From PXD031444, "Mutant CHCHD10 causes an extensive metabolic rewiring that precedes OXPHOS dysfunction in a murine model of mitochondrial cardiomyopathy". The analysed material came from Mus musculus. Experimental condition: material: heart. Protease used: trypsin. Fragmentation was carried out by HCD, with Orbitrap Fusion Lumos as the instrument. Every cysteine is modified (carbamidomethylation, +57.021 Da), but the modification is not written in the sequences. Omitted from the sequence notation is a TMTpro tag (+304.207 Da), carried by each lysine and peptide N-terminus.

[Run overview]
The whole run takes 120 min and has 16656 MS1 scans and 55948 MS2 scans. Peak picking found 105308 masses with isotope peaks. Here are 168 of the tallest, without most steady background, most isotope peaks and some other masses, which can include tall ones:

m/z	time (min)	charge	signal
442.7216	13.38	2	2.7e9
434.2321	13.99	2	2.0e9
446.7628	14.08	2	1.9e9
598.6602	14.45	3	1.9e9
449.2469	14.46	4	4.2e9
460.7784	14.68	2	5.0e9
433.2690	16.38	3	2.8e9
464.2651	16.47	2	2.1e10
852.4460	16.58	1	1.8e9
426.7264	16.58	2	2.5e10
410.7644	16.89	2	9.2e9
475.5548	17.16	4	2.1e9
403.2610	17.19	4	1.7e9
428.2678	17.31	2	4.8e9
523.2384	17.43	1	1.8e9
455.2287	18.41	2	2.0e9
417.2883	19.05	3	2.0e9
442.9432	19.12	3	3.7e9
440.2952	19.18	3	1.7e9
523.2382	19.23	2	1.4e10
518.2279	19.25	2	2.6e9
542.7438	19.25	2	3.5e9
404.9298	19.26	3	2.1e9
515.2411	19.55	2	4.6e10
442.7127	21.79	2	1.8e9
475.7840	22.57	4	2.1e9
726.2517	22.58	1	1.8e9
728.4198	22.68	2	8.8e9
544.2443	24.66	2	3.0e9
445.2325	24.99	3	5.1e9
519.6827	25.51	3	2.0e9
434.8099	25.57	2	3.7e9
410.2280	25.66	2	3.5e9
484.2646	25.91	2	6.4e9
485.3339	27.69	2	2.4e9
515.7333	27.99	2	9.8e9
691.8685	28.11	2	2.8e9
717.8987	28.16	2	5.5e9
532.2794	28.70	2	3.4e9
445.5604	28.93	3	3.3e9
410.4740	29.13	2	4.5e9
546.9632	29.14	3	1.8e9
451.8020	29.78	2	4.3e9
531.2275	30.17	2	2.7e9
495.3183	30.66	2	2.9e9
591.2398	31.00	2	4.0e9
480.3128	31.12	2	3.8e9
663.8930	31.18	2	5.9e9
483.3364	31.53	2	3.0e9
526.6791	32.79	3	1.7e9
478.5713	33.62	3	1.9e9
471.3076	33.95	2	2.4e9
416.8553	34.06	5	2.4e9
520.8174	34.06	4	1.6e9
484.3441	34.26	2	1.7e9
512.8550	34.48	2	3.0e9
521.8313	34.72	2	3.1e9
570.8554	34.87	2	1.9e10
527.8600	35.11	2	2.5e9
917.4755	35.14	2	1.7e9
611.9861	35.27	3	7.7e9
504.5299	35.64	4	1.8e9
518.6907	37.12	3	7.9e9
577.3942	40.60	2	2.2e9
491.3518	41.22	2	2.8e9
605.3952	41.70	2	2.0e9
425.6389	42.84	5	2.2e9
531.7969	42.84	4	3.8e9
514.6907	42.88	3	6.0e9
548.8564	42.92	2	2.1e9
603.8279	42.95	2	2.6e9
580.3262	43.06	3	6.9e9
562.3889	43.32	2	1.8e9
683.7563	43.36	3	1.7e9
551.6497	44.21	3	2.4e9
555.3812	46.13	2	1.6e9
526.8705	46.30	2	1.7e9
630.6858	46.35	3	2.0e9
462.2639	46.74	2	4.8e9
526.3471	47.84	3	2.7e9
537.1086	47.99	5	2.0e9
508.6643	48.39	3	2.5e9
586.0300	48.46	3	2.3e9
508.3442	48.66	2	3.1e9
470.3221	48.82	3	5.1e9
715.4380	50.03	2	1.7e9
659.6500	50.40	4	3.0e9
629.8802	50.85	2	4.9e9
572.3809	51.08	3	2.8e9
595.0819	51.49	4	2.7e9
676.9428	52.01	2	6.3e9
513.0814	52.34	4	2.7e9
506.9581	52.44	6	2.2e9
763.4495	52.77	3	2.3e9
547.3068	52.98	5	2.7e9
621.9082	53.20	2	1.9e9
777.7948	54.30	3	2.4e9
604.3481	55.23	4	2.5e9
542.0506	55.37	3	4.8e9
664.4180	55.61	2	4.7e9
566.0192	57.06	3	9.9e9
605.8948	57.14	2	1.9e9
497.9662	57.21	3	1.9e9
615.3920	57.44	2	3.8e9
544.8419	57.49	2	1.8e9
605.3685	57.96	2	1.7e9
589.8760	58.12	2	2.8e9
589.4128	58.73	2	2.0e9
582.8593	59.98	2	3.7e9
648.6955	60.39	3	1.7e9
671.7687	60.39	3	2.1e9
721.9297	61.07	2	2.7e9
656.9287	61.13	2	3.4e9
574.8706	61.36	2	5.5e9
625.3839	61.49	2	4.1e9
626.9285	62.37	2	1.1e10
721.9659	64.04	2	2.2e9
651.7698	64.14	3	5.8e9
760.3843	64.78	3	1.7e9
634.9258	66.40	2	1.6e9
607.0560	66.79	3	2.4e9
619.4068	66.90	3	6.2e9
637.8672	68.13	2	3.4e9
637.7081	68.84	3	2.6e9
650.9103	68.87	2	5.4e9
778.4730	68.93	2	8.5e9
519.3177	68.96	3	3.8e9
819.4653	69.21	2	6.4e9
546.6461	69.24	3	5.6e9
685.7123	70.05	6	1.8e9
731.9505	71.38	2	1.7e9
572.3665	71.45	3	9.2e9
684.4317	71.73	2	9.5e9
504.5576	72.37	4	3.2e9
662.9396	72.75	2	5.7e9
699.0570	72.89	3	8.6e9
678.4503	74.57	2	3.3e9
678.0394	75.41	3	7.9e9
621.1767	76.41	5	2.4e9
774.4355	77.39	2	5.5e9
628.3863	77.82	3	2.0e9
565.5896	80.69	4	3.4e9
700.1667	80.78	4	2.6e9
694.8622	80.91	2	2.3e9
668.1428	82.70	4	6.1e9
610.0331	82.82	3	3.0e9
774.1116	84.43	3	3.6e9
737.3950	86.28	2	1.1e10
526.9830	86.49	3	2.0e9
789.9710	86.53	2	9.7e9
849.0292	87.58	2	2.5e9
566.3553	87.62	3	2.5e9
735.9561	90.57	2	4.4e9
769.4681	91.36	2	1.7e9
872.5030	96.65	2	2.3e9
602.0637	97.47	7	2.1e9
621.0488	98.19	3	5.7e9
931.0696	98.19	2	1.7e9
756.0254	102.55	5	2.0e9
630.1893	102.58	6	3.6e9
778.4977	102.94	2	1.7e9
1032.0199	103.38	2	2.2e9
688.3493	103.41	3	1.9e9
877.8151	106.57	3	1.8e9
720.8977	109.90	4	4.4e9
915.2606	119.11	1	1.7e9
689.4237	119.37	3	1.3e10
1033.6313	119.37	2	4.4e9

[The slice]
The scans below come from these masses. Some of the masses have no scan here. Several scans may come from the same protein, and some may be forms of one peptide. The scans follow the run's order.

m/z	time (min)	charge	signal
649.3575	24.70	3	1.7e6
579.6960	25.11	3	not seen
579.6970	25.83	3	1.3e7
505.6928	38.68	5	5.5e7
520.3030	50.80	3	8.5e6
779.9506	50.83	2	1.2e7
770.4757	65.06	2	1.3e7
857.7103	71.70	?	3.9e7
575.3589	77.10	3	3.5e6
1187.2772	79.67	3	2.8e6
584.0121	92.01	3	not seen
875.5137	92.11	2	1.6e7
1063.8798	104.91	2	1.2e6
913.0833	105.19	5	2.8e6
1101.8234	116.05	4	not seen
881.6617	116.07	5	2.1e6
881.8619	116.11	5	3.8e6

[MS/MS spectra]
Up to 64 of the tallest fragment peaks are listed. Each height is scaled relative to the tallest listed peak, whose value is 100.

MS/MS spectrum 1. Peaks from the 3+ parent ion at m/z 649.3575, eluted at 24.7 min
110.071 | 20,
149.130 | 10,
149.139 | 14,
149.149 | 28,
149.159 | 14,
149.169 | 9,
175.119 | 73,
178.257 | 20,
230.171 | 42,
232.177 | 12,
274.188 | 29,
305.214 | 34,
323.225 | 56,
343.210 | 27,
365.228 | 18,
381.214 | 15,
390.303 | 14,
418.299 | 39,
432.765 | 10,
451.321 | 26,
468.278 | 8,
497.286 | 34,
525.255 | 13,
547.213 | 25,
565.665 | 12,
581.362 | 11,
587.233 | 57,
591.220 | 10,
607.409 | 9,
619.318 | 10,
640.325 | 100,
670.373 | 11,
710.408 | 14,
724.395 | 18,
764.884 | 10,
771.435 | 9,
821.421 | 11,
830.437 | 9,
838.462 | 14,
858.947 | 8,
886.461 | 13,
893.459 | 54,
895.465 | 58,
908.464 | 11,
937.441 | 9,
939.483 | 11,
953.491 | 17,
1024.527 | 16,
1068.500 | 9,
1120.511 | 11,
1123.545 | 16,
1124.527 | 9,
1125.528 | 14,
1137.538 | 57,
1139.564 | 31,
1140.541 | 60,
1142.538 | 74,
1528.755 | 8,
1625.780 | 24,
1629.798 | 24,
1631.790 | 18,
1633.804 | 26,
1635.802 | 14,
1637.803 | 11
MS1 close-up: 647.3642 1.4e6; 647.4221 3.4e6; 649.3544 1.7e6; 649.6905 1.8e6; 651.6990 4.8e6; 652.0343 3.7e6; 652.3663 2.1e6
Proposed sequence: IYEQDEEKQR
Conf.: 99%
Competing matches: none in contention
Identified fragments:
- 175.119: y1
- 305.214: cleaved tag
- 390.303: a1
- 418.299: b1
- 432.765: y4^2+
- 497.286: y5^2+
- 581.362: b2
- 710.408: b3
- 764.884: y9^2+
- 838.462: b4
- 953.491: b5
- 1528.755: y9

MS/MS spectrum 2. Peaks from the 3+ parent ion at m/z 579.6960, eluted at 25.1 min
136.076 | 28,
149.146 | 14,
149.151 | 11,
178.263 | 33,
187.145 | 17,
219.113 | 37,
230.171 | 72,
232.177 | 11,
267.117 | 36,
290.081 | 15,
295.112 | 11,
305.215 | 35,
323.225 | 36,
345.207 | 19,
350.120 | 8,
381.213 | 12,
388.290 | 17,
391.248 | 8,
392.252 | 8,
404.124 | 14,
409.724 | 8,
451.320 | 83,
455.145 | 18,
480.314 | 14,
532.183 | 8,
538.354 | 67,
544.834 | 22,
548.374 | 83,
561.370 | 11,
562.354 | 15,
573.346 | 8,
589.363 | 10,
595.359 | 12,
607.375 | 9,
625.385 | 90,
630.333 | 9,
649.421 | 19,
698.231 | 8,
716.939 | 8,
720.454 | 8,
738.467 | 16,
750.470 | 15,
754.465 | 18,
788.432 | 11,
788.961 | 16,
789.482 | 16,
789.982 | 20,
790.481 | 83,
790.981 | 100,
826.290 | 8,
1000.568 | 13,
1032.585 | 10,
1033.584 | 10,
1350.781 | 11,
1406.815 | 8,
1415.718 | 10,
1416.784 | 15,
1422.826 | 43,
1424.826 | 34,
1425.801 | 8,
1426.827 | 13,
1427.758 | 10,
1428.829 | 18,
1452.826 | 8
Proposed sequence: KSYTTPK
Conf.: 99%
Competing matches: none in contention
Identified fragments:
- 136.076: imm. Y
- 305.215: cleaved tag
- 451.320: y1
- 544.834: b4^2+
- 548.374: y2
- 595.359: b5^2+
- 649.421: y3
- 750.470: y4
- 1000.568: y6

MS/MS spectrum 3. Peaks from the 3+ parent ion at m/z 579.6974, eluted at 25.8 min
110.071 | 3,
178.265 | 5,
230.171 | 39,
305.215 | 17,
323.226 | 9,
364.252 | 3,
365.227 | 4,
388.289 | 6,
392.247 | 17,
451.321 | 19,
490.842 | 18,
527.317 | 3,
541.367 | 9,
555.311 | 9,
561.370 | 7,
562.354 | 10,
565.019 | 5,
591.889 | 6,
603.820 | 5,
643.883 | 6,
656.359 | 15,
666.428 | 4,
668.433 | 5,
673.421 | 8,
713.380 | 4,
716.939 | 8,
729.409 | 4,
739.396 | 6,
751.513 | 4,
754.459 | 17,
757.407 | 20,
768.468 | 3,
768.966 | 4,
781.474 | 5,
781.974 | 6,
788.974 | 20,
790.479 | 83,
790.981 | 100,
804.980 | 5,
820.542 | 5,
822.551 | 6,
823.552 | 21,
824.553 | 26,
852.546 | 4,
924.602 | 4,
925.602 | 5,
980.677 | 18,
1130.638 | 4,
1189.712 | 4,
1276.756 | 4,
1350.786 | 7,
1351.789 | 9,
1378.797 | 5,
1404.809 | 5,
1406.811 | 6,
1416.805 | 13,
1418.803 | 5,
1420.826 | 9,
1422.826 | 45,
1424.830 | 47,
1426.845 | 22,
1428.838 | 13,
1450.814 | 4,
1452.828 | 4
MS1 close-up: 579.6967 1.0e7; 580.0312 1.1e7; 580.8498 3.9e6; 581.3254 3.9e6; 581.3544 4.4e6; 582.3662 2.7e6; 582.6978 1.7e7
Proposed sequence: SYTTPKK
Conf.: 99%
Competing matches: none in contention
Identified fragments:
- 305.215: cleaved tag
- 364.252: a1
- 392.247: b1
- 451.321: y1
- 490.842: y3^2+
- 527.317: a2
- 541.367: y4^2+
- 555.311: b2
- 591.889: y5^2+
- 643.883: b6^2+
- 656.359: b3
- 673.421: y6^2+
- 729.409: a4
- 739.396: b4-18
- 757.407: b4
- 980.677: y3

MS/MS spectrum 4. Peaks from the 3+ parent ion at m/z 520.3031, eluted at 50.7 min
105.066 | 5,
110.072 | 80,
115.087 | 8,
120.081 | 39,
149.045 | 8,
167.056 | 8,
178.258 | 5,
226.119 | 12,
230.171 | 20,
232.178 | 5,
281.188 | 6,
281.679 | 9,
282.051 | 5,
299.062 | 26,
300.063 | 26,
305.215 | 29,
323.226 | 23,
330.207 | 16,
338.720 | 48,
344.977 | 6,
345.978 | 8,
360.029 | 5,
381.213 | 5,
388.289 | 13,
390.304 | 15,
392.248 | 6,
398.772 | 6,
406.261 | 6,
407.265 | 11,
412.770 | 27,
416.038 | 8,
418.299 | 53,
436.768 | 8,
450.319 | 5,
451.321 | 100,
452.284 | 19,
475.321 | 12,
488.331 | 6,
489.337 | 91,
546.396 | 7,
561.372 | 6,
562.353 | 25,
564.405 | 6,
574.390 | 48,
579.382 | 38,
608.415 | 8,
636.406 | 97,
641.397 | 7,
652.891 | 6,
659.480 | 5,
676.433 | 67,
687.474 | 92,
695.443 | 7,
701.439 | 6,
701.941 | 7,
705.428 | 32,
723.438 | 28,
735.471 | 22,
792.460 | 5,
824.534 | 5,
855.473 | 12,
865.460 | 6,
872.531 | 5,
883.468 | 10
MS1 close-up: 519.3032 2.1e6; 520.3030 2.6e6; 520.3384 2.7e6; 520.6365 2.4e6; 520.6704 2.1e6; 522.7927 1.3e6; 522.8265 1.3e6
Proposed sequence: IAFSCPQK
Conf.: 99%
Competing matches: none in contention
Identified fragments:
- 120.081: imm. F
- 226.119: internal PQ
- 281.679: y2-17^2+
- 305.215: cleaved tag
- 330.207: y3-17^2+
- 338.720: y3^2+
- 390.304: a1
- 418.299: b1
- 451.321: y1
- 489.337: b2
- 561.372: y2-18
- 562.353: y2-17
- 579.382: y2
- 608.415: a3
- 636.406: b3
- 676.433: y3
- 695.443: a4
- 705.428: b4-18
- 723.438: b4
- 855.473: a5
- 865.460: b5-18
- 883.468: b5
Further peaks fit a co-eluting peptide: LGVLHVGQK [z=3] - b2 475.321, b3 574.390, b4 687.474, y4 735.471, b5 824.534, y5 872.531

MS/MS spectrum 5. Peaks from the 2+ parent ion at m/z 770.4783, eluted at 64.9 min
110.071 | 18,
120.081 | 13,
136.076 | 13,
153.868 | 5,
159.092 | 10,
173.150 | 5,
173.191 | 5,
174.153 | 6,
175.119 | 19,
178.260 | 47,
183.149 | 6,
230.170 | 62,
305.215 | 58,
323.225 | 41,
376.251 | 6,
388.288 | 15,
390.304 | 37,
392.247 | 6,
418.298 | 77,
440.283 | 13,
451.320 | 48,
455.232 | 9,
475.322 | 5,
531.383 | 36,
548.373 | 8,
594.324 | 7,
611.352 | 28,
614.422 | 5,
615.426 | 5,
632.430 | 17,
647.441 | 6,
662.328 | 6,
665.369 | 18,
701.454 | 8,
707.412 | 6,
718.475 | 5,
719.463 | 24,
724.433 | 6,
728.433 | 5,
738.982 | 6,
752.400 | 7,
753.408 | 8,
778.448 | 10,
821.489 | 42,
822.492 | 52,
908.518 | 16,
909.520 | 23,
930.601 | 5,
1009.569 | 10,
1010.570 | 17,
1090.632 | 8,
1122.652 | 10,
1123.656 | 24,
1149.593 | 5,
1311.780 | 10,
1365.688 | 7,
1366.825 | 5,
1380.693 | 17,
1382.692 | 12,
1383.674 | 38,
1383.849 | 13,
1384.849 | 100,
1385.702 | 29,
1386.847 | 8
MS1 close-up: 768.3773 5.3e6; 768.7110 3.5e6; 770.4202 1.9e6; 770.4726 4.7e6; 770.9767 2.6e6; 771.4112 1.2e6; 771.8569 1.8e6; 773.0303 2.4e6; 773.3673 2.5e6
Proposed sequence: ILTSPLCK
Conf.: 99%
Competing matches: none in contention
Identified fragments:
- 305.215: cleaved tag
- 390.304: a1
- 418.298: b1
- 451.320: y1
- 531.383: b2
- 594.324: y2-17
- 611.352: y2
- 614.422: b3-18
- 632.430: b3
- 701.454: b4-18
- 707.412: y3-17
- 719.463: b4
- 724.433: y3
- 821.489: y4
- 908.518: y5
- 1009.569: y6
- 1122.652: y7

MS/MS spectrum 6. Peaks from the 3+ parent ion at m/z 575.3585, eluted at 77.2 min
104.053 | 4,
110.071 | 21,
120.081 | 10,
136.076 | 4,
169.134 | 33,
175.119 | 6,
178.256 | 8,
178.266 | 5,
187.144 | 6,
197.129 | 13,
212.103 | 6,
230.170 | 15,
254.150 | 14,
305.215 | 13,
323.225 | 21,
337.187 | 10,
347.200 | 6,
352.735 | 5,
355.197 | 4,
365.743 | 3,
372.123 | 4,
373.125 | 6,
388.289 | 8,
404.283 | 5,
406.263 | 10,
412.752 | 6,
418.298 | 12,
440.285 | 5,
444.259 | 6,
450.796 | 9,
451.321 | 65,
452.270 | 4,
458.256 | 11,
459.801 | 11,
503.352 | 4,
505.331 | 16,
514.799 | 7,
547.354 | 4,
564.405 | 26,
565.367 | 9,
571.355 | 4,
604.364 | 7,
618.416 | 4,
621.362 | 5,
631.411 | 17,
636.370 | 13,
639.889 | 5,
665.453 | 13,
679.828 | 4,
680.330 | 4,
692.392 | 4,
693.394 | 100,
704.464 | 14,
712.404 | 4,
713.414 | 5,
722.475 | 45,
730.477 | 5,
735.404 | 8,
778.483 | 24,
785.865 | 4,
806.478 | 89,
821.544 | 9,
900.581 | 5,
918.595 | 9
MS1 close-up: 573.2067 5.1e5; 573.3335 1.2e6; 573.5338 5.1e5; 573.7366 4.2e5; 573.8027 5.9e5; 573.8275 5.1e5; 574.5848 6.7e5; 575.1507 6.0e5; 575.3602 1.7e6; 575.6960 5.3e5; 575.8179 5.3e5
Proposed sequence: TVMGLPVGTLK
Conf.: 99%
Competing matches: none in contention
Identified fragments:
- 104.053: imm. M
- 169.134: internal PV-28
- 197.129: internal PV
- 254.150: internal PVG
- 305.215: cleaved tag
- 352.735: y4-18^2+
- 355.197: internal PVGT
- 406.263: b1
- 450.796: y6-18^2+
- 451.321: y1
- 459.801: y6^2+
- 505.331: b2
- 564.405: y2
- 636.370: b3
- 665.453: y3
- 693.394: b4
- 704.464: y4-18
- 722.475: y4
- 778.483: a5
- 806.478: b5
- 821.544: y5
- 900.581: y6-18
- 918.595: y6

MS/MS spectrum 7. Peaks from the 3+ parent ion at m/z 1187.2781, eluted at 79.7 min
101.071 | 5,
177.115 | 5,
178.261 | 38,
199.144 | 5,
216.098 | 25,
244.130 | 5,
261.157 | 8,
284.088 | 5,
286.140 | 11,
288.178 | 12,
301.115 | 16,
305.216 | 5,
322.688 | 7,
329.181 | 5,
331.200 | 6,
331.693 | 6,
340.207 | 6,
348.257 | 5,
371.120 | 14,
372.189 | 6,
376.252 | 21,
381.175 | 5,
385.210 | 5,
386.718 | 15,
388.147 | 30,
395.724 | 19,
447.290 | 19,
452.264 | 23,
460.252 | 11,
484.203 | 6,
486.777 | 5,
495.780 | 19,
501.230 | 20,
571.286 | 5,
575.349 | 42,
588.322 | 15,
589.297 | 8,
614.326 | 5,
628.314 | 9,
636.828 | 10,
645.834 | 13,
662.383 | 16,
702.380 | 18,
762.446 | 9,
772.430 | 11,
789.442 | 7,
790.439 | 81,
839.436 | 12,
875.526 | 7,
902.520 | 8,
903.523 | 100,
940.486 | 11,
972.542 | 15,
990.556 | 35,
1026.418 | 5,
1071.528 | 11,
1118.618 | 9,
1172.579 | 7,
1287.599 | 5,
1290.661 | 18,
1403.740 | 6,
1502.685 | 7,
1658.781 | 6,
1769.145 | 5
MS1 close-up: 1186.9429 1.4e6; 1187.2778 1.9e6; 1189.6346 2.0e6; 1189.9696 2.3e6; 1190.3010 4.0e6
Proposed sequence: unidentified

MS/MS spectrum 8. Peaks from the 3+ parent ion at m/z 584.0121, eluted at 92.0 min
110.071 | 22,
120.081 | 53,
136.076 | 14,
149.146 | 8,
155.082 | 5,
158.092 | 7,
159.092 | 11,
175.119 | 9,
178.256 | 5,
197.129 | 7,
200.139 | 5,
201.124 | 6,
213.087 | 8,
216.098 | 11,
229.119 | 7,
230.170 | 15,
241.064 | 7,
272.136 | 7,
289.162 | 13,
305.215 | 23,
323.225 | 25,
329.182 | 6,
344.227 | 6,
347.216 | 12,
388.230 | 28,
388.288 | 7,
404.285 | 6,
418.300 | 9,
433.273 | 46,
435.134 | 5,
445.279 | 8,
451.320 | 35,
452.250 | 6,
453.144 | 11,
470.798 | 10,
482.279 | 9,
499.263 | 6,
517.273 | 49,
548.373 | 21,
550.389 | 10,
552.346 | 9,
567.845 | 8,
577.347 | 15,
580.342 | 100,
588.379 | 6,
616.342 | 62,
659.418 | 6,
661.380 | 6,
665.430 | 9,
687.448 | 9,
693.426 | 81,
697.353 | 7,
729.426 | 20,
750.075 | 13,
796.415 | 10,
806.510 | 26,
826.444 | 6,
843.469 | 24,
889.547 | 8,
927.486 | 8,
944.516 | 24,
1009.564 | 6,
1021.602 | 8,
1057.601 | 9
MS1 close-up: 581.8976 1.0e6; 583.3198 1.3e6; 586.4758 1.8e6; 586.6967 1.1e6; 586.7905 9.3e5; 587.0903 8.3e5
Proposed sequence: QFLLTNLVEVGGR
Conf.: 99%
Competing matches: none in contention
Identified fragments:
- 120.081: imm. F
- 158.092: y1-17
- 175.119: y1
- 201.124: internal VE-28
- 216.098: internal TN
- 229.119: internal VE
- 272.136: y3-17
- 289.162: y3
- 305.215: cleaved tag
- 329.182: internal LTN
- 388.230: y4
- 433.273: b1
- 499.263: y5-18
- 517.273: y5
- 552.346: a2
- 580.342: b2
- 616.342: y6
- 665.430: a3
- 693.426: b3
- 729.426: y7
- 806.510: b4
- 826.444: y8-17
- 843.469: y8
- 889.547: b5-18
- 927.486: y9-17
- 944.516: y9
- 1021.602: b6
- 1057.601: y10

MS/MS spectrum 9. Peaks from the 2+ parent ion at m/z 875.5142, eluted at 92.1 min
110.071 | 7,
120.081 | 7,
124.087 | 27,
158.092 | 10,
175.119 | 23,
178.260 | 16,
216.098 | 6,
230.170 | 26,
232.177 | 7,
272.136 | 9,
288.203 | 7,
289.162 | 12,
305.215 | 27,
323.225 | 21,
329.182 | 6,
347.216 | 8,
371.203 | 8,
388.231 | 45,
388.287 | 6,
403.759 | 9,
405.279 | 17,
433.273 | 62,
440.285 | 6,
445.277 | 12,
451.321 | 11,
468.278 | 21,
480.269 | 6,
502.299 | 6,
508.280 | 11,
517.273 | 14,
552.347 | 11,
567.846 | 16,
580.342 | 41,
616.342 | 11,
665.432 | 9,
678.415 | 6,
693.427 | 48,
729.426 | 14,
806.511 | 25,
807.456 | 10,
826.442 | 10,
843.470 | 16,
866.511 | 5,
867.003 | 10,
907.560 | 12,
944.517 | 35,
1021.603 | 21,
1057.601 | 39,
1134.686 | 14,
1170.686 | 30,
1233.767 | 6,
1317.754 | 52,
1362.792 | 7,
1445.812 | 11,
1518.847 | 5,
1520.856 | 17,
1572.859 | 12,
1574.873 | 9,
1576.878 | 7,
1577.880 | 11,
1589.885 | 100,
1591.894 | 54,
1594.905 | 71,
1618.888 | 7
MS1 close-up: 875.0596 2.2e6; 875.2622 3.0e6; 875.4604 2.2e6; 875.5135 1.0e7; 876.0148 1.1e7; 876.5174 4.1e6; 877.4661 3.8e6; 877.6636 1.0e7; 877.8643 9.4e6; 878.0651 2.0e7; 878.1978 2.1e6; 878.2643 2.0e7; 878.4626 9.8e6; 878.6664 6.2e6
The same neutral mass as scan 8, at another charge and at about the same time. The peaks in common include that scan's y3, y4, y5, y6, y7, y8, y9 and y10.
Proposed sequence: QFLLTNLVEVGGR
Conf.: 99%
Competing matches: none in contention
Identified fragments:
- 120.081: imm. F
- 158.092: y1-17
- 175.119: y1
- 216.098: internal TN
- 272.136: y3-17
- 289.162: y3
- 305.215: cleaved tag
- 329.182: internal LTN
- 371.203: y4-17
- 388.231: y4
- 405.279: a1
- 433.273: b1
- 517.273: y5
- 552.347: a2
- 580.342: b2
- 616.342: y6
- 665.432: a3
- 693.427: b3
- 729.426: y7
- 806.511: b4
- 826.442: y8-17
- 843.470: y8
- 866.511: precursor-18^2+
- 867.003: precursor-17^2+
- 907.560: b5
- 944.517: y9
- 1021.603: b6
- 1057.601: y10
- 1134.686: b7
- 1170.686: y11
- 1317.754: y12
- 1362.792: b9

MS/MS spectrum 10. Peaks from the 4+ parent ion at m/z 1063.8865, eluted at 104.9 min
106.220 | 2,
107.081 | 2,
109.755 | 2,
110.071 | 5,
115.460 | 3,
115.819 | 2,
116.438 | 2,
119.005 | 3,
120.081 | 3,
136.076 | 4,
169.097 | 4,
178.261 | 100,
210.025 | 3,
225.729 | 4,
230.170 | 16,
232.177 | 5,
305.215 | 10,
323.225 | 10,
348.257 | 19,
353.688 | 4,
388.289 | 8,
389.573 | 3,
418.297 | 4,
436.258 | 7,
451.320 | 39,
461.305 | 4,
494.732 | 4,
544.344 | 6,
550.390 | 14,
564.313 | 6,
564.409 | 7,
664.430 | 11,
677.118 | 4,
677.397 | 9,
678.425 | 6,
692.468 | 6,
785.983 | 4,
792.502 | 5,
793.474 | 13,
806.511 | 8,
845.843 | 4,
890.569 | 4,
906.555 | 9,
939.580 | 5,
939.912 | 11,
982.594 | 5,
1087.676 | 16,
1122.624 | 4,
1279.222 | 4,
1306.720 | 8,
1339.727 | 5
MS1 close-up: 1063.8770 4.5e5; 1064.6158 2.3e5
Proposed sequence: MQIFVKTLTGKTITLEVEPSDTIENVK at M+1
Conf.: 90%
Competing matches: none in contention
Identified fragments:
- 120.081: imm. F
- 305.215: cleaved tag
- 436.258: b1
- 451.320: y1
- 550.390: y2
- 564.313: b2
- 664.430: y3
- 677.397: b3
- 678.425: b6^2+
- 793.474: y4
- 906.555: y5
- 939.580: b17^3+
- 939.912: b17^3+ 13C
- 982.594: b18^3+
- 1122.624: y7
- 1306.720: y9

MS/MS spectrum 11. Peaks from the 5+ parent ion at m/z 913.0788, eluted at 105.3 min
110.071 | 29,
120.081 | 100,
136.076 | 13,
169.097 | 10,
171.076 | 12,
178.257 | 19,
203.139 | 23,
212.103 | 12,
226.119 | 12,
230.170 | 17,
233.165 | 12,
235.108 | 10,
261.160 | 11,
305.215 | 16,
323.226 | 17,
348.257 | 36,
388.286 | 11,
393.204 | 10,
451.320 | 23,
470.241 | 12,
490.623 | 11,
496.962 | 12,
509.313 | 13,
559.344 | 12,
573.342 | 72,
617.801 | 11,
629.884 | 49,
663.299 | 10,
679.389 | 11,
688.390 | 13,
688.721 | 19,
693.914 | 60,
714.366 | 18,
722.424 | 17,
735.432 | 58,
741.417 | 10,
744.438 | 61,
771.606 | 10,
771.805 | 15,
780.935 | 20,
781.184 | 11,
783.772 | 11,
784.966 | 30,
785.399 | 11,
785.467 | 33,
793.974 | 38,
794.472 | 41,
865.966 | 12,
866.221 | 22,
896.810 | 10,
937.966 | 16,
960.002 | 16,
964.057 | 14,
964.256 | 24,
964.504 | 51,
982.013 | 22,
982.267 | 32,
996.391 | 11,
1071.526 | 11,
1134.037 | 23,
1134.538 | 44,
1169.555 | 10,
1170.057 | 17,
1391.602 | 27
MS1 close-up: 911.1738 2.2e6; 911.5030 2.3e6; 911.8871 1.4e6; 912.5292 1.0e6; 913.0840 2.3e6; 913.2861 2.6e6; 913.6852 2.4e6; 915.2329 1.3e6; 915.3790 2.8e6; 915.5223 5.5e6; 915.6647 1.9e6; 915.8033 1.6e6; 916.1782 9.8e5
Proposed sequence: RLFPQAQIQTVPN(+0.98)AGHWVHSDKPQDFMDAVTSFLA
Conf.: 70%
Competing matches: RLFPQAQIQTVPNAGHWVHSDKPQDFMDAVTSFLA at M+1, probability 10%; RLFPQAQIQTVPNAGHWVHSDKPQ(+0.98)DFMDAVTSFLA, probability 10%
Either deamidation, or the instrument picked a heavier isotope.
Identified fragments for the leading candidate:
- 110.071: imm. H
- 120.081: imm. F
- 203.139: y2
- 226.119: internal PQ
- 233.165: internal LF-28
- 235.108: internal SF
- 261.160: internal LF
- 305.215: cleaved tag
- 509.313: b6^2+
- 573.342: b7^2+
- 629.884: b8^2+
- 688.721: b16^3+
- 693.914: b9^2+
- 735.432: b10-18^2+
- 744.438: b10^2+
- 783.772: b18^3+
- 784.966: b11-18^2+
- 785.467: b11-17^2+
- 793.974: b11^2+
- 794.472: b11^2+ 13C
- 896.810: b21^3+

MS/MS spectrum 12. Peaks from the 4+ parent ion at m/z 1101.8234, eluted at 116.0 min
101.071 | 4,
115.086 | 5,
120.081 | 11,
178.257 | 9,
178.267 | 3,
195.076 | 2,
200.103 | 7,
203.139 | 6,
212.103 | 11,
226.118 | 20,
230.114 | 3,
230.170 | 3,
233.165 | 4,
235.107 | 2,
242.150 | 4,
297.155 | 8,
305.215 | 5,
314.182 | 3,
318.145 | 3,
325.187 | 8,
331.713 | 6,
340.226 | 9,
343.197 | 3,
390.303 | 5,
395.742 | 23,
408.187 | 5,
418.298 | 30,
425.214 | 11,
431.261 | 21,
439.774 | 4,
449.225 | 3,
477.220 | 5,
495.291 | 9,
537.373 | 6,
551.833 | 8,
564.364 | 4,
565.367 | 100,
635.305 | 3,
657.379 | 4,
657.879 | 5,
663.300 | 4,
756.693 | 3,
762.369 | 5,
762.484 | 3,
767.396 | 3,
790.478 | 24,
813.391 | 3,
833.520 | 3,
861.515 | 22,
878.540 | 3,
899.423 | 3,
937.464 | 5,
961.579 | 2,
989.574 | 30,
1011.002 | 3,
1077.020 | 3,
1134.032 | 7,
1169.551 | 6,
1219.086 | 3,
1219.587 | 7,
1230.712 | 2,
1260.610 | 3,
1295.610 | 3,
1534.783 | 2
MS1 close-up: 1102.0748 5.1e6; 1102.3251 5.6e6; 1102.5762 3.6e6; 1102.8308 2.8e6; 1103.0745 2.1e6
Proposed sequence: LFPQAQIQTVPNAGHWVHSDKPQDFMDAVTSFLA
Conf.: 60%
Competing matches: other, probability 40%
Identified fragments:
- 101.071: imm. Q
- 120.081: imm. F
- 200.103: internal QA
- 203.139: y2
- 212.103: internal PN
- 226.118: internal PQ
- 230.114: internal QT
- 235.107: internal SF
- 242.150: internal QI
- 297.155: internal PQA
- 305.215: cleaved tag
- 325.187: internal IQT-18
- 343.197: internal IQT
- 390.303: a1
- 418.298: b1
- 425.214: internal PQAQ
- 477.220: internal PNAGH
- 537.373: a2
- 565.367: b2
- 663.300: internal PNAGHW
- 762.484: a4
- 790.478: b4
- 833.520: a5
- 861.515: b5
- 961.579: a6
- 989.574: b6
- 1230.712: b8

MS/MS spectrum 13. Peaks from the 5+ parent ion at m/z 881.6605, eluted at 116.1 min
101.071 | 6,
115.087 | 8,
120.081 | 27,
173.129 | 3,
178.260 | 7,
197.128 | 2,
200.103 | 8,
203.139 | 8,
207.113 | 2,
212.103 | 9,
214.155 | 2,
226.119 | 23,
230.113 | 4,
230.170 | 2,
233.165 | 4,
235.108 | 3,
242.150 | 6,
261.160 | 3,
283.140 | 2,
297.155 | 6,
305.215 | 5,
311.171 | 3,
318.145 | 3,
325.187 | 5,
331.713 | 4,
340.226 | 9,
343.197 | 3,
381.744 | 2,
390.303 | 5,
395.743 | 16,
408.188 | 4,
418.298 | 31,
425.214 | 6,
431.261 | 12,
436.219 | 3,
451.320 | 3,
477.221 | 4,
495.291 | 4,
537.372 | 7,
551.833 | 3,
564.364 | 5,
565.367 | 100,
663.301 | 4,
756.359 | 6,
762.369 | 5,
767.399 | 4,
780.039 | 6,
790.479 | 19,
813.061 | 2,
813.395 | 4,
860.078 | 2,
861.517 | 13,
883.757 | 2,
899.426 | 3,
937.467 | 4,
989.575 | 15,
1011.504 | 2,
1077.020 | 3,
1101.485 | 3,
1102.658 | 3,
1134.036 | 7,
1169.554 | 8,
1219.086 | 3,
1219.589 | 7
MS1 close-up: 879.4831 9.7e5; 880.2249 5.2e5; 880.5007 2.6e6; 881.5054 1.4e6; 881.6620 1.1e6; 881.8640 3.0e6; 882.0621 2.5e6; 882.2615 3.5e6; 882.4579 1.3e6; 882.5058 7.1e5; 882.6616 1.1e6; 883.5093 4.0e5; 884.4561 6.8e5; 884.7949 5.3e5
Proposed sequence: LFPQAQIQTVPNAGHWVHSDKPQDFMDAVTSFLA
Conf.: 60%
Competing matches: other, probability 40%
Identified fragments:
- 101.071: imm. Q
- 120.081: imm. F
- 197.128: internal VP
- 200.103: internal QA
- 203.139: y2
- 207.113: internal SF-28
- 212.103: internal PN
- 214.155: internal QI-28
- 226.119: internal PQ
- 230.113: internal QT
- 233.165: internal FL-28
- 235.108: internal SF
- 242.150: internal QI
- 261.160: internal FL
- 283.140: internal PNA
- 297.155: internal PQA
- 305.215: cleaved tag
- 311.171: internal VPN
- 325.187: internal IQT-18
- 343.197: internal IQT
- 390.303: a1
- 418.298: b1
- 425.214: internal PQAQ
- 477.221: internal PNAGH
- 537.372: a2
- 565.367: b2
- 663.301: internal PNAGHW
- 790.479: b4
- 861.517: b5
- 989.575: b6
- 1102.658: b7

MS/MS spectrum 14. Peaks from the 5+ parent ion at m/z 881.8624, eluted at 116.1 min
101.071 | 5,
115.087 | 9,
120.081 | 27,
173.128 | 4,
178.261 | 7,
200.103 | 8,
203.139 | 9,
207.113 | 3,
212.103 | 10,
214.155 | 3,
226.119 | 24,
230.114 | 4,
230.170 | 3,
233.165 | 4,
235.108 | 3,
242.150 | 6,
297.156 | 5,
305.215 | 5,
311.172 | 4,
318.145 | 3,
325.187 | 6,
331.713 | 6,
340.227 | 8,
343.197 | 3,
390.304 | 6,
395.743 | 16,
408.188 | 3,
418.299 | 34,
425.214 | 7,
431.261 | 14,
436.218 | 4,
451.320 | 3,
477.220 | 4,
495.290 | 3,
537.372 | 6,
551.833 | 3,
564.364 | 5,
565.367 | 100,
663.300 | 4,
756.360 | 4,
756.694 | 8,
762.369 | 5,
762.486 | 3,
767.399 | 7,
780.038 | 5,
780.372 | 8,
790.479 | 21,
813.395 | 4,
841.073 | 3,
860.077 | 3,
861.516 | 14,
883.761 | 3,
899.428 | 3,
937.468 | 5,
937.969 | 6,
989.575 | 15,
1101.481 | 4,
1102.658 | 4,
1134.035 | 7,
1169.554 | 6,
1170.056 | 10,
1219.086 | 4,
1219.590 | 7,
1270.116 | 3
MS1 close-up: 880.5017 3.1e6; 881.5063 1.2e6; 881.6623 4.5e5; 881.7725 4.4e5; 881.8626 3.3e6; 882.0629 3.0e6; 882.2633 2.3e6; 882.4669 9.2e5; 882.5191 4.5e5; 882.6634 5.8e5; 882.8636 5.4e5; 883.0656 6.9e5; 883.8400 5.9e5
Proposed sequence: LFPQAQIQTVPNAGHWVHSDKPQDFMDAVTSFLA at M+1
Conf.: 55%
Competing matches: other, probability 45%
Identified fragments:
- 101.071: imm. Q
- 120.081: imm. F
- 200.103: internal QA
- 203.139: y2
- 207.113: internal SF-28
- 212.103: internal PN
- 214.155: internal QI-28
- 226.119: internal PQ
- 230.114: internal QT
- 235.108: internal SF
- 242.150: internal QI
- 297.156: internal PQA
- 305.215: cleaved tag
- 311.172: internal VPN
- 325.187: internal IQT-18
- 343.197: internal IQT
- 390.304: a1
- 418.299: b1
- 425.214: internal PQAQ
- 477.220: internal PNAGH
- 537.372: a2
- 565.367: b2
- 663.300: internal PNAGHW
- 762.486: a4
- 790.479: b4
- 861.516: b5
- 989.575: b6
- 1102.658: b7

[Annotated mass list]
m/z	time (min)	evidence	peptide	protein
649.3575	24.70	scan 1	IYEQDEEKQR	Glod4
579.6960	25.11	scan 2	KSYTTPK	Rps27a
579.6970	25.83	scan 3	SYTTPKK	Rps27a
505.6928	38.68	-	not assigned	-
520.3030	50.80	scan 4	IAFSCPQK	Glod4
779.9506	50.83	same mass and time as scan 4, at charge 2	IAFSCPQK	Glod4
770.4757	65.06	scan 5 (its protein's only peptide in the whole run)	ILTSPLCK	Scgb1a1 (rests on one peptide)
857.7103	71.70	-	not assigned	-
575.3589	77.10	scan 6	TVMGLPVGTLK	Entpd2
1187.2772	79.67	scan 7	not assigned	-
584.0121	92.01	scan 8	QFLLTNLVEVGGR	Abhd11
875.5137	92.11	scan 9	QFLLTNLVEVGGR	Abhd11
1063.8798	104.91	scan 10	MQIFVKTLTGKTITLEVEPSDTIENVK at M+1	Rps27a (or a close relative)
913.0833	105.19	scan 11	RLFPQAQIQTVPN(+0.98)AGHWVHSDKPQDFMDAVTSFLA (uncertain)	Abhd11
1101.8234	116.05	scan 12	LFPQAQIQTVPNAGHWVHSDKPQDFMDAVTSFLA (uncertain)	Abhd11, if the peptide is right
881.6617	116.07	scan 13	LFPQAQIQTVPNAGHWVHSDKPQDFMDAVTSFLA (uncertain)	Abhd11, if the peptide is right
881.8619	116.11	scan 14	LFPQAQIQTVPNAGHWVHSDKPQDFMDAVTSFLA at M+1 (uncertain)	Abhd11, if the peptide is right

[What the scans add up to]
- Scans 1 and 4: 2 peptides of Glyoxalase domain-containing protein 4 (Glod4, Q9CPV4). These scans cover residues 163-172 and 202-209 of its 298 residues.
- Scans 2, 3 and 10: 3 peptides of Ubiquitin-ribosomal protein eS31 fusion protein (Rps27a, P62983). These scans cover residues 1-27 and 83-90 of its 156 residues. 1 of the peptides could also come from a close relative.
- Scans 8, 9 and 11: 2 peptides of sn-1-specific diacylglycerol lipase ABHD11 (Abhd11, Q8K4F5). These scans cover residues 209-221 and 273-307 of its 307 residues. Scans 12, 13 and 14 may belong here too.